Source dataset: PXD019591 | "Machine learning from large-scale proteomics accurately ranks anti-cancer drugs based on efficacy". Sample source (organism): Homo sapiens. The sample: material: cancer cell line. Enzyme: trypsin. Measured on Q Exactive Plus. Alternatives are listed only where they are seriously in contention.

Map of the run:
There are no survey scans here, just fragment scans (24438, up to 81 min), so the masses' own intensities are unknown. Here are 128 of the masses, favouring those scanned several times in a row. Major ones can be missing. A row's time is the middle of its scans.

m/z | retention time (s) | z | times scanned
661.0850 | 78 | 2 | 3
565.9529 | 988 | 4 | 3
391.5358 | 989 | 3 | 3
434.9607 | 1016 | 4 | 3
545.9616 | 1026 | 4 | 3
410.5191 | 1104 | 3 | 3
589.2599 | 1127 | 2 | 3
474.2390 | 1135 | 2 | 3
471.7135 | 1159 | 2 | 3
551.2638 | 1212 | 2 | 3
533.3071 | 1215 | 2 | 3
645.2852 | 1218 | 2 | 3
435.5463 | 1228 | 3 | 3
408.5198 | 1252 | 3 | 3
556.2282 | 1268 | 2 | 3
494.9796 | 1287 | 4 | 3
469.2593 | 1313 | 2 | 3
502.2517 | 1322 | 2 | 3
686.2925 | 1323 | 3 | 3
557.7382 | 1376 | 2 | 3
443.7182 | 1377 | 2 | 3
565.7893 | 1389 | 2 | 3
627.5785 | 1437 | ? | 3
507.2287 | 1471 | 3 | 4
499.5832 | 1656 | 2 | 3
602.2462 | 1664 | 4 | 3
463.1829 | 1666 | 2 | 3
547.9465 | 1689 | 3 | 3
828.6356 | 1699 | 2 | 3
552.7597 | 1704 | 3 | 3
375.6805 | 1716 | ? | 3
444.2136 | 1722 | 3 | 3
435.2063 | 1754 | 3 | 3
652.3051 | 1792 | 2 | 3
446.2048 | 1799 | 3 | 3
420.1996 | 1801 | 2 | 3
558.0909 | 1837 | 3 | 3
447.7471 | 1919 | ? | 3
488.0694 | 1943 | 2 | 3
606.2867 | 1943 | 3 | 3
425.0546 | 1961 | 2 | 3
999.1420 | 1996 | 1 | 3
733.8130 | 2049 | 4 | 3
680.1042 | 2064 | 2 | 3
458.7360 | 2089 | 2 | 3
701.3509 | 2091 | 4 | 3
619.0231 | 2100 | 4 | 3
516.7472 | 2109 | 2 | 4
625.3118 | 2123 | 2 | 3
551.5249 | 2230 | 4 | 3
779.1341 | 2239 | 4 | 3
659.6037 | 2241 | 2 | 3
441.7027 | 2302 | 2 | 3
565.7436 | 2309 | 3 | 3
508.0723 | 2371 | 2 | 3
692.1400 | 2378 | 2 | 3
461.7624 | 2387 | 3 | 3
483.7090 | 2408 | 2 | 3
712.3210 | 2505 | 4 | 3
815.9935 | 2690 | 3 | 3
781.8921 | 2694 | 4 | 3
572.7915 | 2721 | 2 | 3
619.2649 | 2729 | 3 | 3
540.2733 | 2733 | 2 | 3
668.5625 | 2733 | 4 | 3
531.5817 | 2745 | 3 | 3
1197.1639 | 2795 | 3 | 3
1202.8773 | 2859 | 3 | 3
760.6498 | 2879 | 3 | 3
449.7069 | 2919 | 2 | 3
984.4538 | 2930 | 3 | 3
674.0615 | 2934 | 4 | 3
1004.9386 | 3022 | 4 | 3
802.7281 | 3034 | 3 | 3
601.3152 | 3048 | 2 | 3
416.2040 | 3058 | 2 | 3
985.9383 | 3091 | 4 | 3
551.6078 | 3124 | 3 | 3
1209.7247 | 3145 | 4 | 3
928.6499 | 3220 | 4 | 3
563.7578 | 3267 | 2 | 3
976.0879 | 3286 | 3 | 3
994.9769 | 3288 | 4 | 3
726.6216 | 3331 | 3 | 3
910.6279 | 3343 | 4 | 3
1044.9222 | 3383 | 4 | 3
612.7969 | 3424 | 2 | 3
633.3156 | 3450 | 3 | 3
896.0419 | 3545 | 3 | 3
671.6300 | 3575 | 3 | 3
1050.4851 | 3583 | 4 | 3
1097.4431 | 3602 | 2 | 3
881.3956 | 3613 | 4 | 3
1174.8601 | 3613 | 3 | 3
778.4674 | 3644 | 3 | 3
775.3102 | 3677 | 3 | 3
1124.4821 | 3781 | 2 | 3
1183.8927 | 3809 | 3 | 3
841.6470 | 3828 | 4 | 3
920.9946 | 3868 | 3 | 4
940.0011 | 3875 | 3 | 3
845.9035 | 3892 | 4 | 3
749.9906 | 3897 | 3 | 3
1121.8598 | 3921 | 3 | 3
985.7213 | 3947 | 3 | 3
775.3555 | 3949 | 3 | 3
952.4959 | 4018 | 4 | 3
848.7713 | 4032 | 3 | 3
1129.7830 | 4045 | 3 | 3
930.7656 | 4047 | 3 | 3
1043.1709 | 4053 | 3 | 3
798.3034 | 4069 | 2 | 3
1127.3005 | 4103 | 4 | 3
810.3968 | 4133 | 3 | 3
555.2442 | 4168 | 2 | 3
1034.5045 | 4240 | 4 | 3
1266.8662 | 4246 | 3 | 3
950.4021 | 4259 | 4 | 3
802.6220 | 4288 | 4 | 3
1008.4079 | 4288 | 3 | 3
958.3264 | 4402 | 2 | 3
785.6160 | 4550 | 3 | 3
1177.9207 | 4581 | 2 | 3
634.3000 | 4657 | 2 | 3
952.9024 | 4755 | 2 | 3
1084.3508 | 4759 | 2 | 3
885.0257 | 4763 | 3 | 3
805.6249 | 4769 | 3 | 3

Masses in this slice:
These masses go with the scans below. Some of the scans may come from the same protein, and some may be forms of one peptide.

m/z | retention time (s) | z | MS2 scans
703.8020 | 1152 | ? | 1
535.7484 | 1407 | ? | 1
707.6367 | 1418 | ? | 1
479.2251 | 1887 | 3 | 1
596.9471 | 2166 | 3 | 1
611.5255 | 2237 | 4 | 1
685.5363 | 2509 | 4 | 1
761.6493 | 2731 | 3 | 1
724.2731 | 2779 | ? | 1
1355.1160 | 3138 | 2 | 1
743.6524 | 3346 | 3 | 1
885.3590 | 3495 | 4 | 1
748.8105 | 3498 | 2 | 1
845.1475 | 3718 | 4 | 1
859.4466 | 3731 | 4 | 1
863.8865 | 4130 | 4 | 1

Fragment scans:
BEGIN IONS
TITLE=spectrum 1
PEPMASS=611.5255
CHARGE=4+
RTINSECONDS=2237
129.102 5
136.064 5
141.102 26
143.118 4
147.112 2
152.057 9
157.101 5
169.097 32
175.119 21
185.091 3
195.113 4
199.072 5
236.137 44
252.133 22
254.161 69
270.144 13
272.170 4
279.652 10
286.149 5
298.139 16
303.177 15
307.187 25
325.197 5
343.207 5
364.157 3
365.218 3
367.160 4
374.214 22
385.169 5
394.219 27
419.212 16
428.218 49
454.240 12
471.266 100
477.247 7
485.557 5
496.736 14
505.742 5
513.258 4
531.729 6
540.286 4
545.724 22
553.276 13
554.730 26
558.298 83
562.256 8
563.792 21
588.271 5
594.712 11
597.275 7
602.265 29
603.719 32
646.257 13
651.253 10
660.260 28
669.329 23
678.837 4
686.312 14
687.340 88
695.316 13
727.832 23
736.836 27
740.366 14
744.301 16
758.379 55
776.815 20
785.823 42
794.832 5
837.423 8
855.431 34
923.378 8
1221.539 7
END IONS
Matches:
- RPAS(ph)PSS(ph)PEHLPATPAESPAQR (75%)
- RPAS(ph)PS(ph)SPEHLPATPAESPAQR (15%)
- RPASPS(ph)S(ph)PEHLPATPAESPAQR (10%)
These differ only in where the modification sits.
Protein: Sin3 histone deacetylase corepressor complex component SDS3 (SUDS3, Q9H7L9)
Peaks accounted for, taking the likeliest candidate: 141.102: internal PA-CO, 169.097: internal PA, 175.119: y1, 185.091: internal PS, 236.137: y4^2+, 252.133: internal PAT-H2O, 254.161: b2, 270.144: internal PAT, 279.652: y5^2+, 286.149: y2-NH3, 298.139: internal PAE, 303.177: y2, 307.187: b3-H2O, 325.197: b3, 374.214: y3, 385.169: internal PAES, 394.219: b4-H3PO4, 419.212: y8-H2O^2+, 428.218: y8^2+, 454.240: y4-NH3, 471.266: y4, 477.247: internal PEHL, 540.286: y5-H2O, 554.730: b10-H3PO4^2+, 558.298: y5, 594.712: b10-H2O^2+, 603.719: b10^2+, 651.253: b11-H2O^2+, 660.260: b11^2+, 669.329: y6-H2O, 687.340: y6, 695.316: b13-H3PO4^2+, 740.366: y7-H2O, 744.301: b13^2+, 758.379: y7, 785.823: b14-H2O^2+, 794.832: b14^2+, 837.423: y8-H2O, 855.431: y8, 1221.539: b11-H3PO4

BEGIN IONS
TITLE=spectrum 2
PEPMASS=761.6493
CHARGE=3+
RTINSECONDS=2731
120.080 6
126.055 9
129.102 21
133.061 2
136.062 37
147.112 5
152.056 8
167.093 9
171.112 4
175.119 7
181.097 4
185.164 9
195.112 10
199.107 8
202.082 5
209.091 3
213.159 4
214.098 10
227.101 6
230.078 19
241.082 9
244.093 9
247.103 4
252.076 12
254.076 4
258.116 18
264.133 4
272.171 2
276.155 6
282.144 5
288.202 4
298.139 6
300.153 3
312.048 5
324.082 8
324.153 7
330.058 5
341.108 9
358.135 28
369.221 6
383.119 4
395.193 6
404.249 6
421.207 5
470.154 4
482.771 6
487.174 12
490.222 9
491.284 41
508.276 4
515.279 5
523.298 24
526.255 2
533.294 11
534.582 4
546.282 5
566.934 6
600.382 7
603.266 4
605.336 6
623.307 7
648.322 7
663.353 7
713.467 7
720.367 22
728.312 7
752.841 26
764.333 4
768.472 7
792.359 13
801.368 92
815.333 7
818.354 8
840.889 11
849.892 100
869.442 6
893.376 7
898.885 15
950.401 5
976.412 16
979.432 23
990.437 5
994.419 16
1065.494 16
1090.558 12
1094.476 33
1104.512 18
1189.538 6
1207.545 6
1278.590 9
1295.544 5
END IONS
Matches:
- NDQEPPPEALDFS(ph)DDEKEK (99%)
Protein: H/ACA ribonucleoprotein complex non-core subunit NAF1 (NAF1, Q96HR8)
Peaks accounted for: 120.080: immonium F, 129.102: y1-H2O, 147.112: y1, 195.112: internal PP, 199.107: internal EP-CO, 202.082: a2, 209.091: internal EP-H2O, 227.101: internal EP, 230.078: b2, 244.093: internal DQ, 276.155: y2, 298.139: internal PEA, 300.153: internal ALD, 324.153: internal EPP, 341.108: b3-NH3, 358.135: b3, 395.193: internal PPEA, 404.249: y3, 421.207: internal EPPP, 470.154: b4-NH3, 487.174: b4, 490.222: y8-H3PO4^2+, 508.276: internal PPEAL, 515.279: y4-H2O, 533.294: y4, 623.307: internal PPEALD, 648.322: y5, 752.841: y13-H3PO4^2+, 801.368: y14-H3PO4^2+, 849.892: y15-H3PO4^2+, 898.885: y15^2+, 979.432: y8-H3PO4, 1094.476: y9-H3PO4, 1207.545: y10-H3PO4, 1278.590: y11-H3PO4

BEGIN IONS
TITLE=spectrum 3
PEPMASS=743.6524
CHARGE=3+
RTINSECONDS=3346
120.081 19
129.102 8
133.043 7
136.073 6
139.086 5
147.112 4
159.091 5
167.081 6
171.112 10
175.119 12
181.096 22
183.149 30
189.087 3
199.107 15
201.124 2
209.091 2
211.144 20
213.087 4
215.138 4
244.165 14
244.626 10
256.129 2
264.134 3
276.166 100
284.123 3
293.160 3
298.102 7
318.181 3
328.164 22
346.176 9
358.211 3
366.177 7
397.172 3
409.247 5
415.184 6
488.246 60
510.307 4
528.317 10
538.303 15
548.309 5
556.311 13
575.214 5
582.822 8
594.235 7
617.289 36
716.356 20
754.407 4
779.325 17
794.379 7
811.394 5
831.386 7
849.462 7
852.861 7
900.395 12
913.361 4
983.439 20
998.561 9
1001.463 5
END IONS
Matches:
- PLPTFPTSEC(cam)TS(ph)DVEPDTR (85%)
- PLPTFPTSEC(cam)T(ph)SDVEPDTR (10%)
These differ only in where the modification sits.
Protein: ATP-dependent RNA helicase DDX54 (DDX54, Q8TDD1)
Peaks accounted for, taking the likeliest candidate: 120.081: immonium F, 133.043: immonium C(cam), 171.112: internal PT-CO, 175.119: y1, 181.096: internal PT-H2O, 183.149: a2, 189.087: internal TS, 199.107: internal PT, 211.144: b2, 213.087: internal PD, 244.626: y4^2+, 276.166: y2, 328.164: internal PTF-H2O, 346.176: internal PTF, 409.247: b4, 415.184: internal PTSE, 488.246: y4, 528.317: a5, 538.303: b5-H2O, 556.311: b5, 575.214: internal PTSEC(cam), 617.289: y5, 716.356: y6, 754.407: b7, 831.386: y7, 900.395: y8-H3PO4, 1001.463: y9-H3PO4

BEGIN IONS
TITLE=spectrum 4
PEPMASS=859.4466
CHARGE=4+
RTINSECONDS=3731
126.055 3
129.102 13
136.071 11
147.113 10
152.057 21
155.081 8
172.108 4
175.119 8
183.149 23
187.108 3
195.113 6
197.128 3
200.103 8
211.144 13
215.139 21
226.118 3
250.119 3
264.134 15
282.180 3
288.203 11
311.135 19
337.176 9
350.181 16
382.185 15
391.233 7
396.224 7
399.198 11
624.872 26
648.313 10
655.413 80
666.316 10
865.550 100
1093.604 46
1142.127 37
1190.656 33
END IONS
Matches:
- QAQAPTS(ph)PPPPPPPLKAEQEEEGLPLPLANIK (80%)
- QAQAPT(ph)SPPPPPPPLKAEQEEEGLPLPLANIK (10%)
These differ only in where the modification sits.
Protein: Zinc finger protein 579 (ZNF579, Q8NAF0)
Peaks accounted for, taking the likeliest candidate: 129.102: y1-H2O, 147.113: y1, 172.108: a2, 183.149: internal PL-CO, 195.113: internal PP, 200.103: b2, 211.144: internal PL, 282.180: internal PLA, 311.135: b3-NH3, 396.224: internal PLAN, 399.198: b4, 655.413: y6, 666.316: b7-H3PO4, 865.550: y8, 1093.604: y20^2+, 1142.127: y21^2+, 1190.656: y22^2+

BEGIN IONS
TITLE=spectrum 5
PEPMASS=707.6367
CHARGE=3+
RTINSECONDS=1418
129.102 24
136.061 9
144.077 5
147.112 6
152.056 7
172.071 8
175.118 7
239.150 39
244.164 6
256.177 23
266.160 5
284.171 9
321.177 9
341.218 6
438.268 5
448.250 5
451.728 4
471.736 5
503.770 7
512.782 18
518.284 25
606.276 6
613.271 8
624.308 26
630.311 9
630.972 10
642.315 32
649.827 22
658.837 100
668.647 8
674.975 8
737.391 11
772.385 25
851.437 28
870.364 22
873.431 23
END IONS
Matches:
- VRPSS(ph)DLNNSTGQS(ph)PHHK (55%)
- VRPS(ph)SDLNNSTGQS(ph)PHHK (40%)
These differ only in where the modification sits.
Protein: MAP/microtubule affinity-regulating kinase 3 (MARK3, P27448)
Peaks accounted for, taking the likeliest candidate: 129.102: y1-H2O, 147.112: y1, 239.150: b2-NH3, 256.177: b2, 266.160: y2-H2O, 284.171: y2, 518.284: y4, 624.308: b6-H3PO4, 674.975: precursor-H3PO4^3+, 737.391: b7-H3PO4, 772.385: y7-H3PO4, 851.437: b8-H3PO4, 870.364: y7, 873.431: y8-H3PO4

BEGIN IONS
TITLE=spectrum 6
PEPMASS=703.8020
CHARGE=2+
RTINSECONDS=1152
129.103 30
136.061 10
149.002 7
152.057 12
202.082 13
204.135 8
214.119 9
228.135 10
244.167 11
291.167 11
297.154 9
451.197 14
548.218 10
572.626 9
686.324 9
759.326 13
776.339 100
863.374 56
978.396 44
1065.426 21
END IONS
Matches:
- AGVNSDSPNNC(cam)SGK (99%)
Protein: Lysine-specific demethylase 3A (KDM3A, Q9Y4C1)
Peaks accounted for: 129.103: y1-H2O, 202.082: internal NS, 204.135: y2, 214.119: internal VN, 228.135: b3, 291.167: y3, 451.197: y4, 548.218: y5-NH3, 776.339: y7, 863.374: y8, 978.396: y9, 1065.426: y10

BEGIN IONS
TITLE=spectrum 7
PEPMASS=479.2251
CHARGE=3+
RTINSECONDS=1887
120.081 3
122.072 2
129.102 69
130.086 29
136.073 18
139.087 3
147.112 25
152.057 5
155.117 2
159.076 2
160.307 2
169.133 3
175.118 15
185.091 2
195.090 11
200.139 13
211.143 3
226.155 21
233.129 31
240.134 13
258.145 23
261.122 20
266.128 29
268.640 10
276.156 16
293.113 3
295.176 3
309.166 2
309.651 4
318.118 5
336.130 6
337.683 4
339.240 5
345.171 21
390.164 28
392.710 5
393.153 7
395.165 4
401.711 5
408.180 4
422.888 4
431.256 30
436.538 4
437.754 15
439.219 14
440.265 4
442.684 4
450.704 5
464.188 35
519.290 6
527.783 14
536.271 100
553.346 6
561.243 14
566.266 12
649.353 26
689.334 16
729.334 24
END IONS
Matches:
- AGHES(ph)PKIPYEK (99%)
Protein: Protein transport protein Sec31A (SEC31A, O94979)
Peaks accounted for: 129.102: y1-H2O, 130.086: y1-NH3, 136.073: immonium Y, 147.112: y1, 211.143: internal IP, 226.155: internal PK, 233.129: internal PY-CO, 258.145: y2-H2O, 261.122: internal PY, 266.128: b3, 268.640: y4^2+, 276.156: y2, 293.113: internal YE, 339.240: internal PKI, 345.171: b7-H3PO4^2+, 390.164: internal PYE, 393.153: internal S(ph)PK, 395.165: b4, 401.711: b8-H3PO4^2+, 436.538: y10^3+, 437.754: y7^2+, 439.219: y3, 450.704: b8^2+, 464.188: b5-H3PO4, 536.271: y4, 561.243: b6-H3PO4, 649.353: y5, 689.334: b7-H3PO4

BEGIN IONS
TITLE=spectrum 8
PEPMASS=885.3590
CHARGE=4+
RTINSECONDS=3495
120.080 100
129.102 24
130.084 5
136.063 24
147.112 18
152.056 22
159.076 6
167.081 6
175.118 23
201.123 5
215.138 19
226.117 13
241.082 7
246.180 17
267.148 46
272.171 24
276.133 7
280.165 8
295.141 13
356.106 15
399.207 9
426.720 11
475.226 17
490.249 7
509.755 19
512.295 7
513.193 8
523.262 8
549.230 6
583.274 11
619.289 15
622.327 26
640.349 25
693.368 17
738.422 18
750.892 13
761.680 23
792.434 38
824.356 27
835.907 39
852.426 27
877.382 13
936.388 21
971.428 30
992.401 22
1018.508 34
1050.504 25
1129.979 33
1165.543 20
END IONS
Matches:
- FFQGSQEFLAS(ph)ASASAERSC(cam)T(ph)PS(ph)PDQISHR (15%)
- FFQGSQEFLASAS(ph)ASAERSC(cam)T(ph)PS(ph)PDQISHR (15%)
- FFQGSQEFLASASAS(ph)AERSC(cam)T(ph)PS(ph)PDQISHR (10%)
- FFQGSQEFLASASASAERS(ph)C(cam)T(ph)PS(ph)PDQISHR (10%)
These differ only in where the modification sits.
Protein: Zinc finger CCCH-type antiviral protein 1 (ZC3HAV1, Q7Z2W4), if the peptide is right
Peaks accounted for, taking the likeliest candidate: 120.080: immonium F, 175.118: y1, 267.148: a2, 295.141: b2, 399.207: y3, 426.720: y7^2+, 509.755: y9-H3PO4^2+, 512.295: y4, 640.349: y5, 824.356: b7, 852.426: y7, 971.428: b8, 1018.508: y9-H3PO4

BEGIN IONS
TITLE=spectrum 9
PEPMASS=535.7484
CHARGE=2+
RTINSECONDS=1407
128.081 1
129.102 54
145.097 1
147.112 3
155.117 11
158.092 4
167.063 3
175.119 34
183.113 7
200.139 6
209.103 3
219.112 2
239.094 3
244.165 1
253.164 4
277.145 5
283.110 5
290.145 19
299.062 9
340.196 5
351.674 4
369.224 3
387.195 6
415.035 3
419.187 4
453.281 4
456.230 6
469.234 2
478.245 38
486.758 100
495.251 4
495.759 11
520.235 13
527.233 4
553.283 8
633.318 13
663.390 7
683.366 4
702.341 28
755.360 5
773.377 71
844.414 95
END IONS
Matches:
- KAAS(ph)LTEDR (99%)
Protein: Eukaryotic translation initiation factor 4 gamma 1 (EIF4G1, Q04637)
Peaks accounted for: 158.092: y1-NH3, 175.119: y1, 183.113: b2-NH3, 200.139: b2, 253.164: b3-H2O, 290.145: y2, 340.196: b4-H3PO4, 351.674: y6-H3PO4^2+, 387.195: y7-H3PO4^2+, 419.187: y3, 453.281: b5-H3PO4, 486.758: precursor-H3PO4^2+, 520.235: y4, 527.233: precursor-NH3^2+, 633.318: y5, 683.366: b7-H3PO4, 702.341: y6-H3PO4, 773.377: y7-H3PO4, 844.414: y8-H3PO4

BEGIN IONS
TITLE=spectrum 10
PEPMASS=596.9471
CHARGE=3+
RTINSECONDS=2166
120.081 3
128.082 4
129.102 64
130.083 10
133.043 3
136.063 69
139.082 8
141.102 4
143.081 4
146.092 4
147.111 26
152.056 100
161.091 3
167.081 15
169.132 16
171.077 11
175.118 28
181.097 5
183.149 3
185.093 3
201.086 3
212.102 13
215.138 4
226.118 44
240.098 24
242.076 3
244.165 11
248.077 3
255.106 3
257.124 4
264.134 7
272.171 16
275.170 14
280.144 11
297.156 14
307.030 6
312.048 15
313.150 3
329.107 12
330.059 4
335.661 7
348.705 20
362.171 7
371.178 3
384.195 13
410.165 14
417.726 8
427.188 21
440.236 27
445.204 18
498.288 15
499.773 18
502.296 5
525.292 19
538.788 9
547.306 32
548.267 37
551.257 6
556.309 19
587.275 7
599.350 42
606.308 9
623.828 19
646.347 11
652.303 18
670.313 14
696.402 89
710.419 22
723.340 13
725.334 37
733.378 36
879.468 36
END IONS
Matches:
- QQSTPQAANS(ph)PPNLGAK (99%)
Protein: Lysine-specific demethylase 3A (KDM3A, Q9Y4C1)
Peaks accounted for: 129.102: y1-H2O, 147.111: y1, 240.098: b2-NH3, 257.124: b2, 275.170: y3, 297.156: internal PQA, 348.705: y7^2+, 427.188: b4-H2O, 440.236: y9-H3PO4^2+, 445.204: b4, 502.296: y5, 551.257: y11-H2O^2+, 599.350: y6, 623.828: y13-H3PO4^2+, 652.303: b6-H2O, 670.313: b6, 696.402: y7, 723.340: y14^2+, 879.468: y9-H3PO4

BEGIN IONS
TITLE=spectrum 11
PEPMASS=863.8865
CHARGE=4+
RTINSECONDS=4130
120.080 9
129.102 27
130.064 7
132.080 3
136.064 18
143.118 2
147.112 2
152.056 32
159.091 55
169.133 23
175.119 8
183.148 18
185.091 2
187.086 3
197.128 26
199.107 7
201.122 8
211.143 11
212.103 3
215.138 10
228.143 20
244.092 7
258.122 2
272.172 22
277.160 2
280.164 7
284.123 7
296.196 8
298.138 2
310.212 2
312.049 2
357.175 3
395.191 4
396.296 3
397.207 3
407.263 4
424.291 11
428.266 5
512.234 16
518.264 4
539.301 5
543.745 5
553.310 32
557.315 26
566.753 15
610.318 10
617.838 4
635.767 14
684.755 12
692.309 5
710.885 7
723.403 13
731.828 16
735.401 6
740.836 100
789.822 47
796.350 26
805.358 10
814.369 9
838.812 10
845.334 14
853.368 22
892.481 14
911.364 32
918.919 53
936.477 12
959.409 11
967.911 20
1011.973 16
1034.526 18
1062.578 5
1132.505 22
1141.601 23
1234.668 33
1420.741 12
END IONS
Matches:
- KVPVPEGLDLDAWINEPLS(ph)DS(ph)ESEDERPR (45%)
- KVPVPEGLDLDAWINEPLS(ph)DSES(ph)EDERPR (45%)
These differ only in where the modification sits.
Protein: AP-3 complex subunit delta-1 (AP3D1, O14617)
Peaks accounted for, taking the likeliest candidate: 159.091: immonium W, 175.119: y1, 211.143: b2-NH3, 272.172: y2, 284.123: internal PEG, 296.196: internal VPV, 357.175: internal INE, 396.296: a4, 397.207: internal PEGL, 407.263: b4-NH3, 424.291: b4, 428.266: y3, 512.234: internal PEGLD, 539.301: y4-H2O, 543.745: y9-H3PO4^2+, 557.315: y4, 617.838: b12^2+, 684.755: y11-H3PO4^2+, 710.885: b13^2+, 789.822: y13-H3PO4^2+, 838.812: y13^2+, 911.364: y15-H3PO4^2+, 967.911: y16-H3PO4^2+, 1234.668: b12, 1420.741: b13

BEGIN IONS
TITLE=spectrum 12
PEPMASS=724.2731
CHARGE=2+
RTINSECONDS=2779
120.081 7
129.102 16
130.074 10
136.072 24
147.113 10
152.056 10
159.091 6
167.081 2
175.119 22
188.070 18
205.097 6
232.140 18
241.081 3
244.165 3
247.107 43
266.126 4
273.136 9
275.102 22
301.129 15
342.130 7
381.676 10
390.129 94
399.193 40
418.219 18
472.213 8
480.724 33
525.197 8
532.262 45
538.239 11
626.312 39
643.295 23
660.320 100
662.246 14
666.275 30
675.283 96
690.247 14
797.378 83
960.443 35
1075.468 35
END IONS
Matches:
- (ac)-S(ph)YDYHQNWGR (99%)
Protein: ATP-dependent DNA/RNA helicase DHX36 (DHX36, Q9H2U1)
Peaks accounted for: 159.091: immonium W, 175.119: y1, 232.140: y2, 266.126: internal HQ, 273.136: internal YH-CO, 275.102: b2-H3PO4, 301.129: internal YH, 390.129: b3-H3PO4, 399.193: y6^2+, 418.219: y3, 472.213: y7-NH3^2+, 480.724: y7^2+, 532.262: y4, 538.239: y8^2+, 643.295: y5-NH3, 660.320: y5, 675.283: precursor-H3PO4^2+, 690.247: b5-H3PO4, 797.378: y6, 960.443: y7, 1075.468: y8

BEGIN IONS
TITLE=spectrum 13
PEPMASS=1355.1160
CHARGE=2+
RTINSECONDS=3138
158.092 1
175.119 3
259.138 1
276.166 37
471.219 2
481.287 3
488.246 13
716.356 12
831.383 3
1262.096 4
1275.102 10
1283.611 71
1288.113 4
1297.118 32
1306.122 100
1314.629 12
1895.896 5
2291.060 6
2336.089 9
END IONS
Matches:
- LGPGRPLPTFPTS(ph)EC(cam)TSDVEPDTR (25%)
- LGPGRPLPTFPTSEC(cam)TS(ph)DVEPDTR (25%)
- LGPGRPLPT(ph)FPTSEC(cam)TSDVEPDTR (15%)
- LGPGRPLPTFPT(ph)SEC(cam)TSDVEPDTR (10%)
These differ only in where the modification sits.
Protein: ATP-dependent RNA helicase DDX54 (DDX54, Q8TDD1), if the peptide is right
Peaks accounted for, taking the likeliest candidate: 158.092: y1-NH3, 175.119: y1, 259.138: y2-NH3, 276.166: y2, 471.219: y4-NH3, 481.287: b5, 488.246: y4, 716.356: y6, 831.383: y7, 1306.122: precursor-H3PO4^2+, 1895.896: b18-H3PO4, 2336.089: b22-H3PO4

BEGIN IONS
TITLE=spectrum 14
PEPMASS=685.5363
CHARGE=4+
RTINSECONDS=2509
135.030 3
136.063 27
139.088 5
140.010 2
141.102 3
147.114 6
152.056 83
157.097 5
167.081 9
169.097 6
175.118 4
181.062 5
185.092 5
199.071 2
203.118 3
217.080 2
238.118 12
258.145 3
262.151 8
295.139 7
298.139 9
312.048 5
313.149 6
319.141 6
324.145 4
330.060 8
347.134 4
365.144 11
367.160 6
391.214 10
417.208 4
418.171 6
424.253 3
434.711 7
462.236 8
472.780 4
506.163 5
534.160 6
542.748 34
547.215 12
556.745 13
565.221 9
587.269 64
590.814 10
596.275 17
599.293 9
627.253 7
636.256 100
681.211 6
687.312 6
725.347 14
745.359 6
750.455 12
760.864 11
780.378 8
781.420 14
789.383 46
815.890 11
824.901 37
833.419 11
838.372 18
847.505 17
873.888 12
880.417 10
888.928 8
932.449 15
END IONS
Matches:
- ESS(ph)PAEPSQAGAYDRLS(ph)PHHWEK (90%)
- ES(ph)SPAEPSQAGAYDRLS(ph)PHHWEK (5%)
These differ only in where the modification sits.
Protein: Zinc finger protein 174 (ZNF174, Q15697)
Peaks accounted for, taking the likeliest candidate: 147.114: y1, 199.071: b2-H2O, 217.080: b2, 258.145: y2-H2O, 295.139: internal PSQ-H2O, 298.139: internal PAE, 313.149: internal PSQ, 417.208: y6^2+, 462.236: y3, 534.160: b5-H2O, 599.293: y4, 681.211: b6, 725.347: y11-H3PO4^2+, 760.864: y12-H3PO4^2+, 789.383: y13-H3PO4^2+, 824.901: y14-H3PO4^2+, 833.419: y6, 838.372: y13^2+, 873.888: y14^2+, 888.928: y15-H3PO4^2+, 932.449: y16-H3PO4^2+

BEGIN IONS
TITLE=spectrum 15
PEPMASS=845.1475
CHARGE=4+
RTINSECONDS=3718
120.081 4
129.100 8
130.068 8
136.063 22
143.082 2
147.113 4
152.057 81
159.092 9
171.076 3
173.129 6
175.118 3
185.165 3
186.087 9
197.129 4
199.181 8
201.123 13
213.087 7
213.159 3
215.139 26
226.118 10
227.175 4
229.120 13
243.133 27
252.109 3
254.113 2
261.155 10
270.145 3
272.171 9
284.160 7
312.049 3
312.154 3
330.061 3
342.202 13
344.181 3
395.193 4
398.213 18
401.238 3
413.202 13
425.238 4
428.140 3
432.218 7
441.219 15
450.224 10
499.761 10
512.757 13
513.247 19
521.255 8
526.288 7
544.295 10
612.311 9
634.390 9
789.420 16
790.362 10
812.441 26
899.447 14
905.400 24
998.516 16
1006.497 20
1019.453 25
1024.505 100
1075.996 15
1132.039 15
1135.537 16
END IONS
Matches:
- IETSIGQSTVIIDLTEDS(ph)NEQPDSLVDHNK (85%)
- IETSIGQSTVIIDLT(ph)EDSNEQPDSLVDHNK (5%)
These differ only in where the modification sits.
Protein: Chromatin assembly factor 1 subunit A (CHAF1A, Q13111)
Peaks accounted for, taking the likeliest candidate: 129.100: y1-H2O, 147.113: y1, 173.129: internal SI-CO, 185.165: internal VI-CO, 186.087: internal GQ, 199.181: internal II-CO, 201.123: internal SI, 213.087: internal PD, 213.159: internal VI, 215.139: a2, 226.118: internal QP, 227.175: internal II, 243.133: b2, 252.109: internal HN, 261.155: y2, 342.202: internal IID, 344.181: b3, 398.213: y3, 401.238: internal STVI, 413.202: b4-H2O, 512.757: y9^2+, 513.247: y4, 526.288: b5-H2O, 544.295: b5, 612.311: y5, 790.362: y14-H3PO4^2+, 899.447: b9-H2O, 905.400: y16-H3PO4^2+, 998.516: b10-H2O, 1006.497: y9-H2O, 1019.453: y18-H3PO4^2+, 1024.505: y9, 1075.996: y19-H3PO4^2+, 1135.537: y10-NH3

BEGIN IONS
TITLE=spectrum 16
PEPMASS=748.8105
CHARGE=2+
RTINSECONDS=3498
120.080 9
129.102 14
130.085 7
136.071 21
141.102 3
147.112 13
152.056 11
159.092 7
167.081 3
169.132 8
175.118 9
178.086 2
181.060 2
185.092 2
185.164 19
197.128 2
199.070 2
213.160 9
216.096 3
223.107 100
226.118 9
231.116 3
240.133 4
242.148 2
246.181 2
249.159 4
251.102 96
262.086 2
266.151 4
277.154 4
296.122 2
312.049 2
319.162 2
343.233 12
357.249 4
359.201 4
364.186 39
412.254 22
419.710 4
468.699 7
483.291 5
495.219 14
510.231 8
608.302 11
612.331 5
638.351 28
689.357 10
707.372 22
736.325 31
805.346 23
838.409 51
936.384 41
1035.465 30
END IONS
Matches:
- SYIVMS(ph)PES(ph)PVK (99%)
Protein: Zinc finger and BTB domain-containing protein 44 (ZBTB44, Q8NCP5)
Peaks accounted for: 129.102: y1-H2O, 130.085: y1-NH3, 147.112: y1, 169.132: internal PV-CO, 185.164: internal IV-CO, 197.128: internal PV, 213.160: internal IV, 223.107: a2, 231.116: internal VM, 246.181: y2, 249.159: internal YI-CO, 251.102: b2, 277.154: internal YI, 343.233: y3, 364.186: b3, 412.254: y4-H3PO4, 468.699: y8-H3PO4^2+, 510.231: y4, 638.351: y6-H3PO4, 736.325: y6, 805.346: y7-H3PO4, 936.384: y8-H3PO4, 1035.465: y9-H3PO4

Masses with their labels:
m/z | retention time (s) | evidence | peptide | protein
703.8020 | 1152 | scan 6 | AGVNSDSPNNC(cam)SGK | KDM3A
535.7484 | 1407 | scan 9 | KAAS(ph)LTEDR | EIF4G1
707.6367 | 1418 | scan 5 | VRPSS(ph)DLNNSTGQS(ph)PHHK (site uncertain) | MARK3
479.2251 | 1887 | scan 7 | AGHES(ph)PKIPYEK | SEC31A
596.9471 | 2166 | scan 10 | QQSTPQAANS(ph)PPNLGAK | KDM3A
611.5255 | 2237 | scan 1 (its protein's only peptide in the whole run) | RPAS(ph)PSS(ph)PEHLPATPAESPAQR (site uncertain) | SUDS3 (rests on one peptide)
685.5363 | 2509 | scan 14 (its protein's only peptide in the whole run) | ESS(ph)PAEPSQAGAYDRLS(ph)PHHWEK (site uncertain) | ZNF174 (rests on one peptide)
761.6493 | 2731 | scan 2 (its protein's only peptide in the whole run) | NDQEPPPEALDFS(ph)DDEKEK | NAF1 (rests on one peptide)
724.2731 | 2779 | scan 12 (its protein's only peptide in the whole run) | (ac)-S(ph)YDYHQNWGR | DHX36 (rests on one peptide)
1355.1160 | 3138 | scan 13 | LGPGRPLPTFPTS(ph)EC(cam)TSDVEPDTR (only a guess) | DDX54, if the peptide is right
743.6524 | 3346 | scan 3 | PLPTFPTSEC(cam)TS(ph)DVEPDTR (site uncertain) | DDX54
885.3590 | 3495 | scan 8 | FFQGSQEFLAS(ph)ASASAERSC(cam)T(ph)PS(ph)PDQISHR (only a guess) | ZC3HAV1, if the peptide is right
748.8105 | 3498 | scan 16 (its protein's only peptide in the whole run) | SYIVMS(ph)PES(ph)PVK | ZBTB44 (rests on one peptide)
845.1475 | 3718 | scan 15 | IETSIGQSTVIIDLTEDS(ph)NEQPDSLVDHNK (site uncertain) | CHAF1A
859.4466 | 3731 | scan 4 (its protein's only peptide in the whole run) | QAQAPTS(ph)PPPPPPPLKAEQEEEGLPLPLANIK (site uncertain) | ZNF579 (rests on one peptide)
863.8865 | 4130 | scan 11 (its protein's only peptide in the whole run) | KVPVPEGLDLDAWINEPLS(ph)DS(ph)ESEDERPR (site uncertain) | AP3D1 (rests on one peptide)

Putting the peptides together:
- Scans 6 and 10: 2 peptides of Lysine-specific demethylase 3A (KDM3A, Q9Y4C1). These scans cover residues 316-332 and 457-470 of its 1321 residues.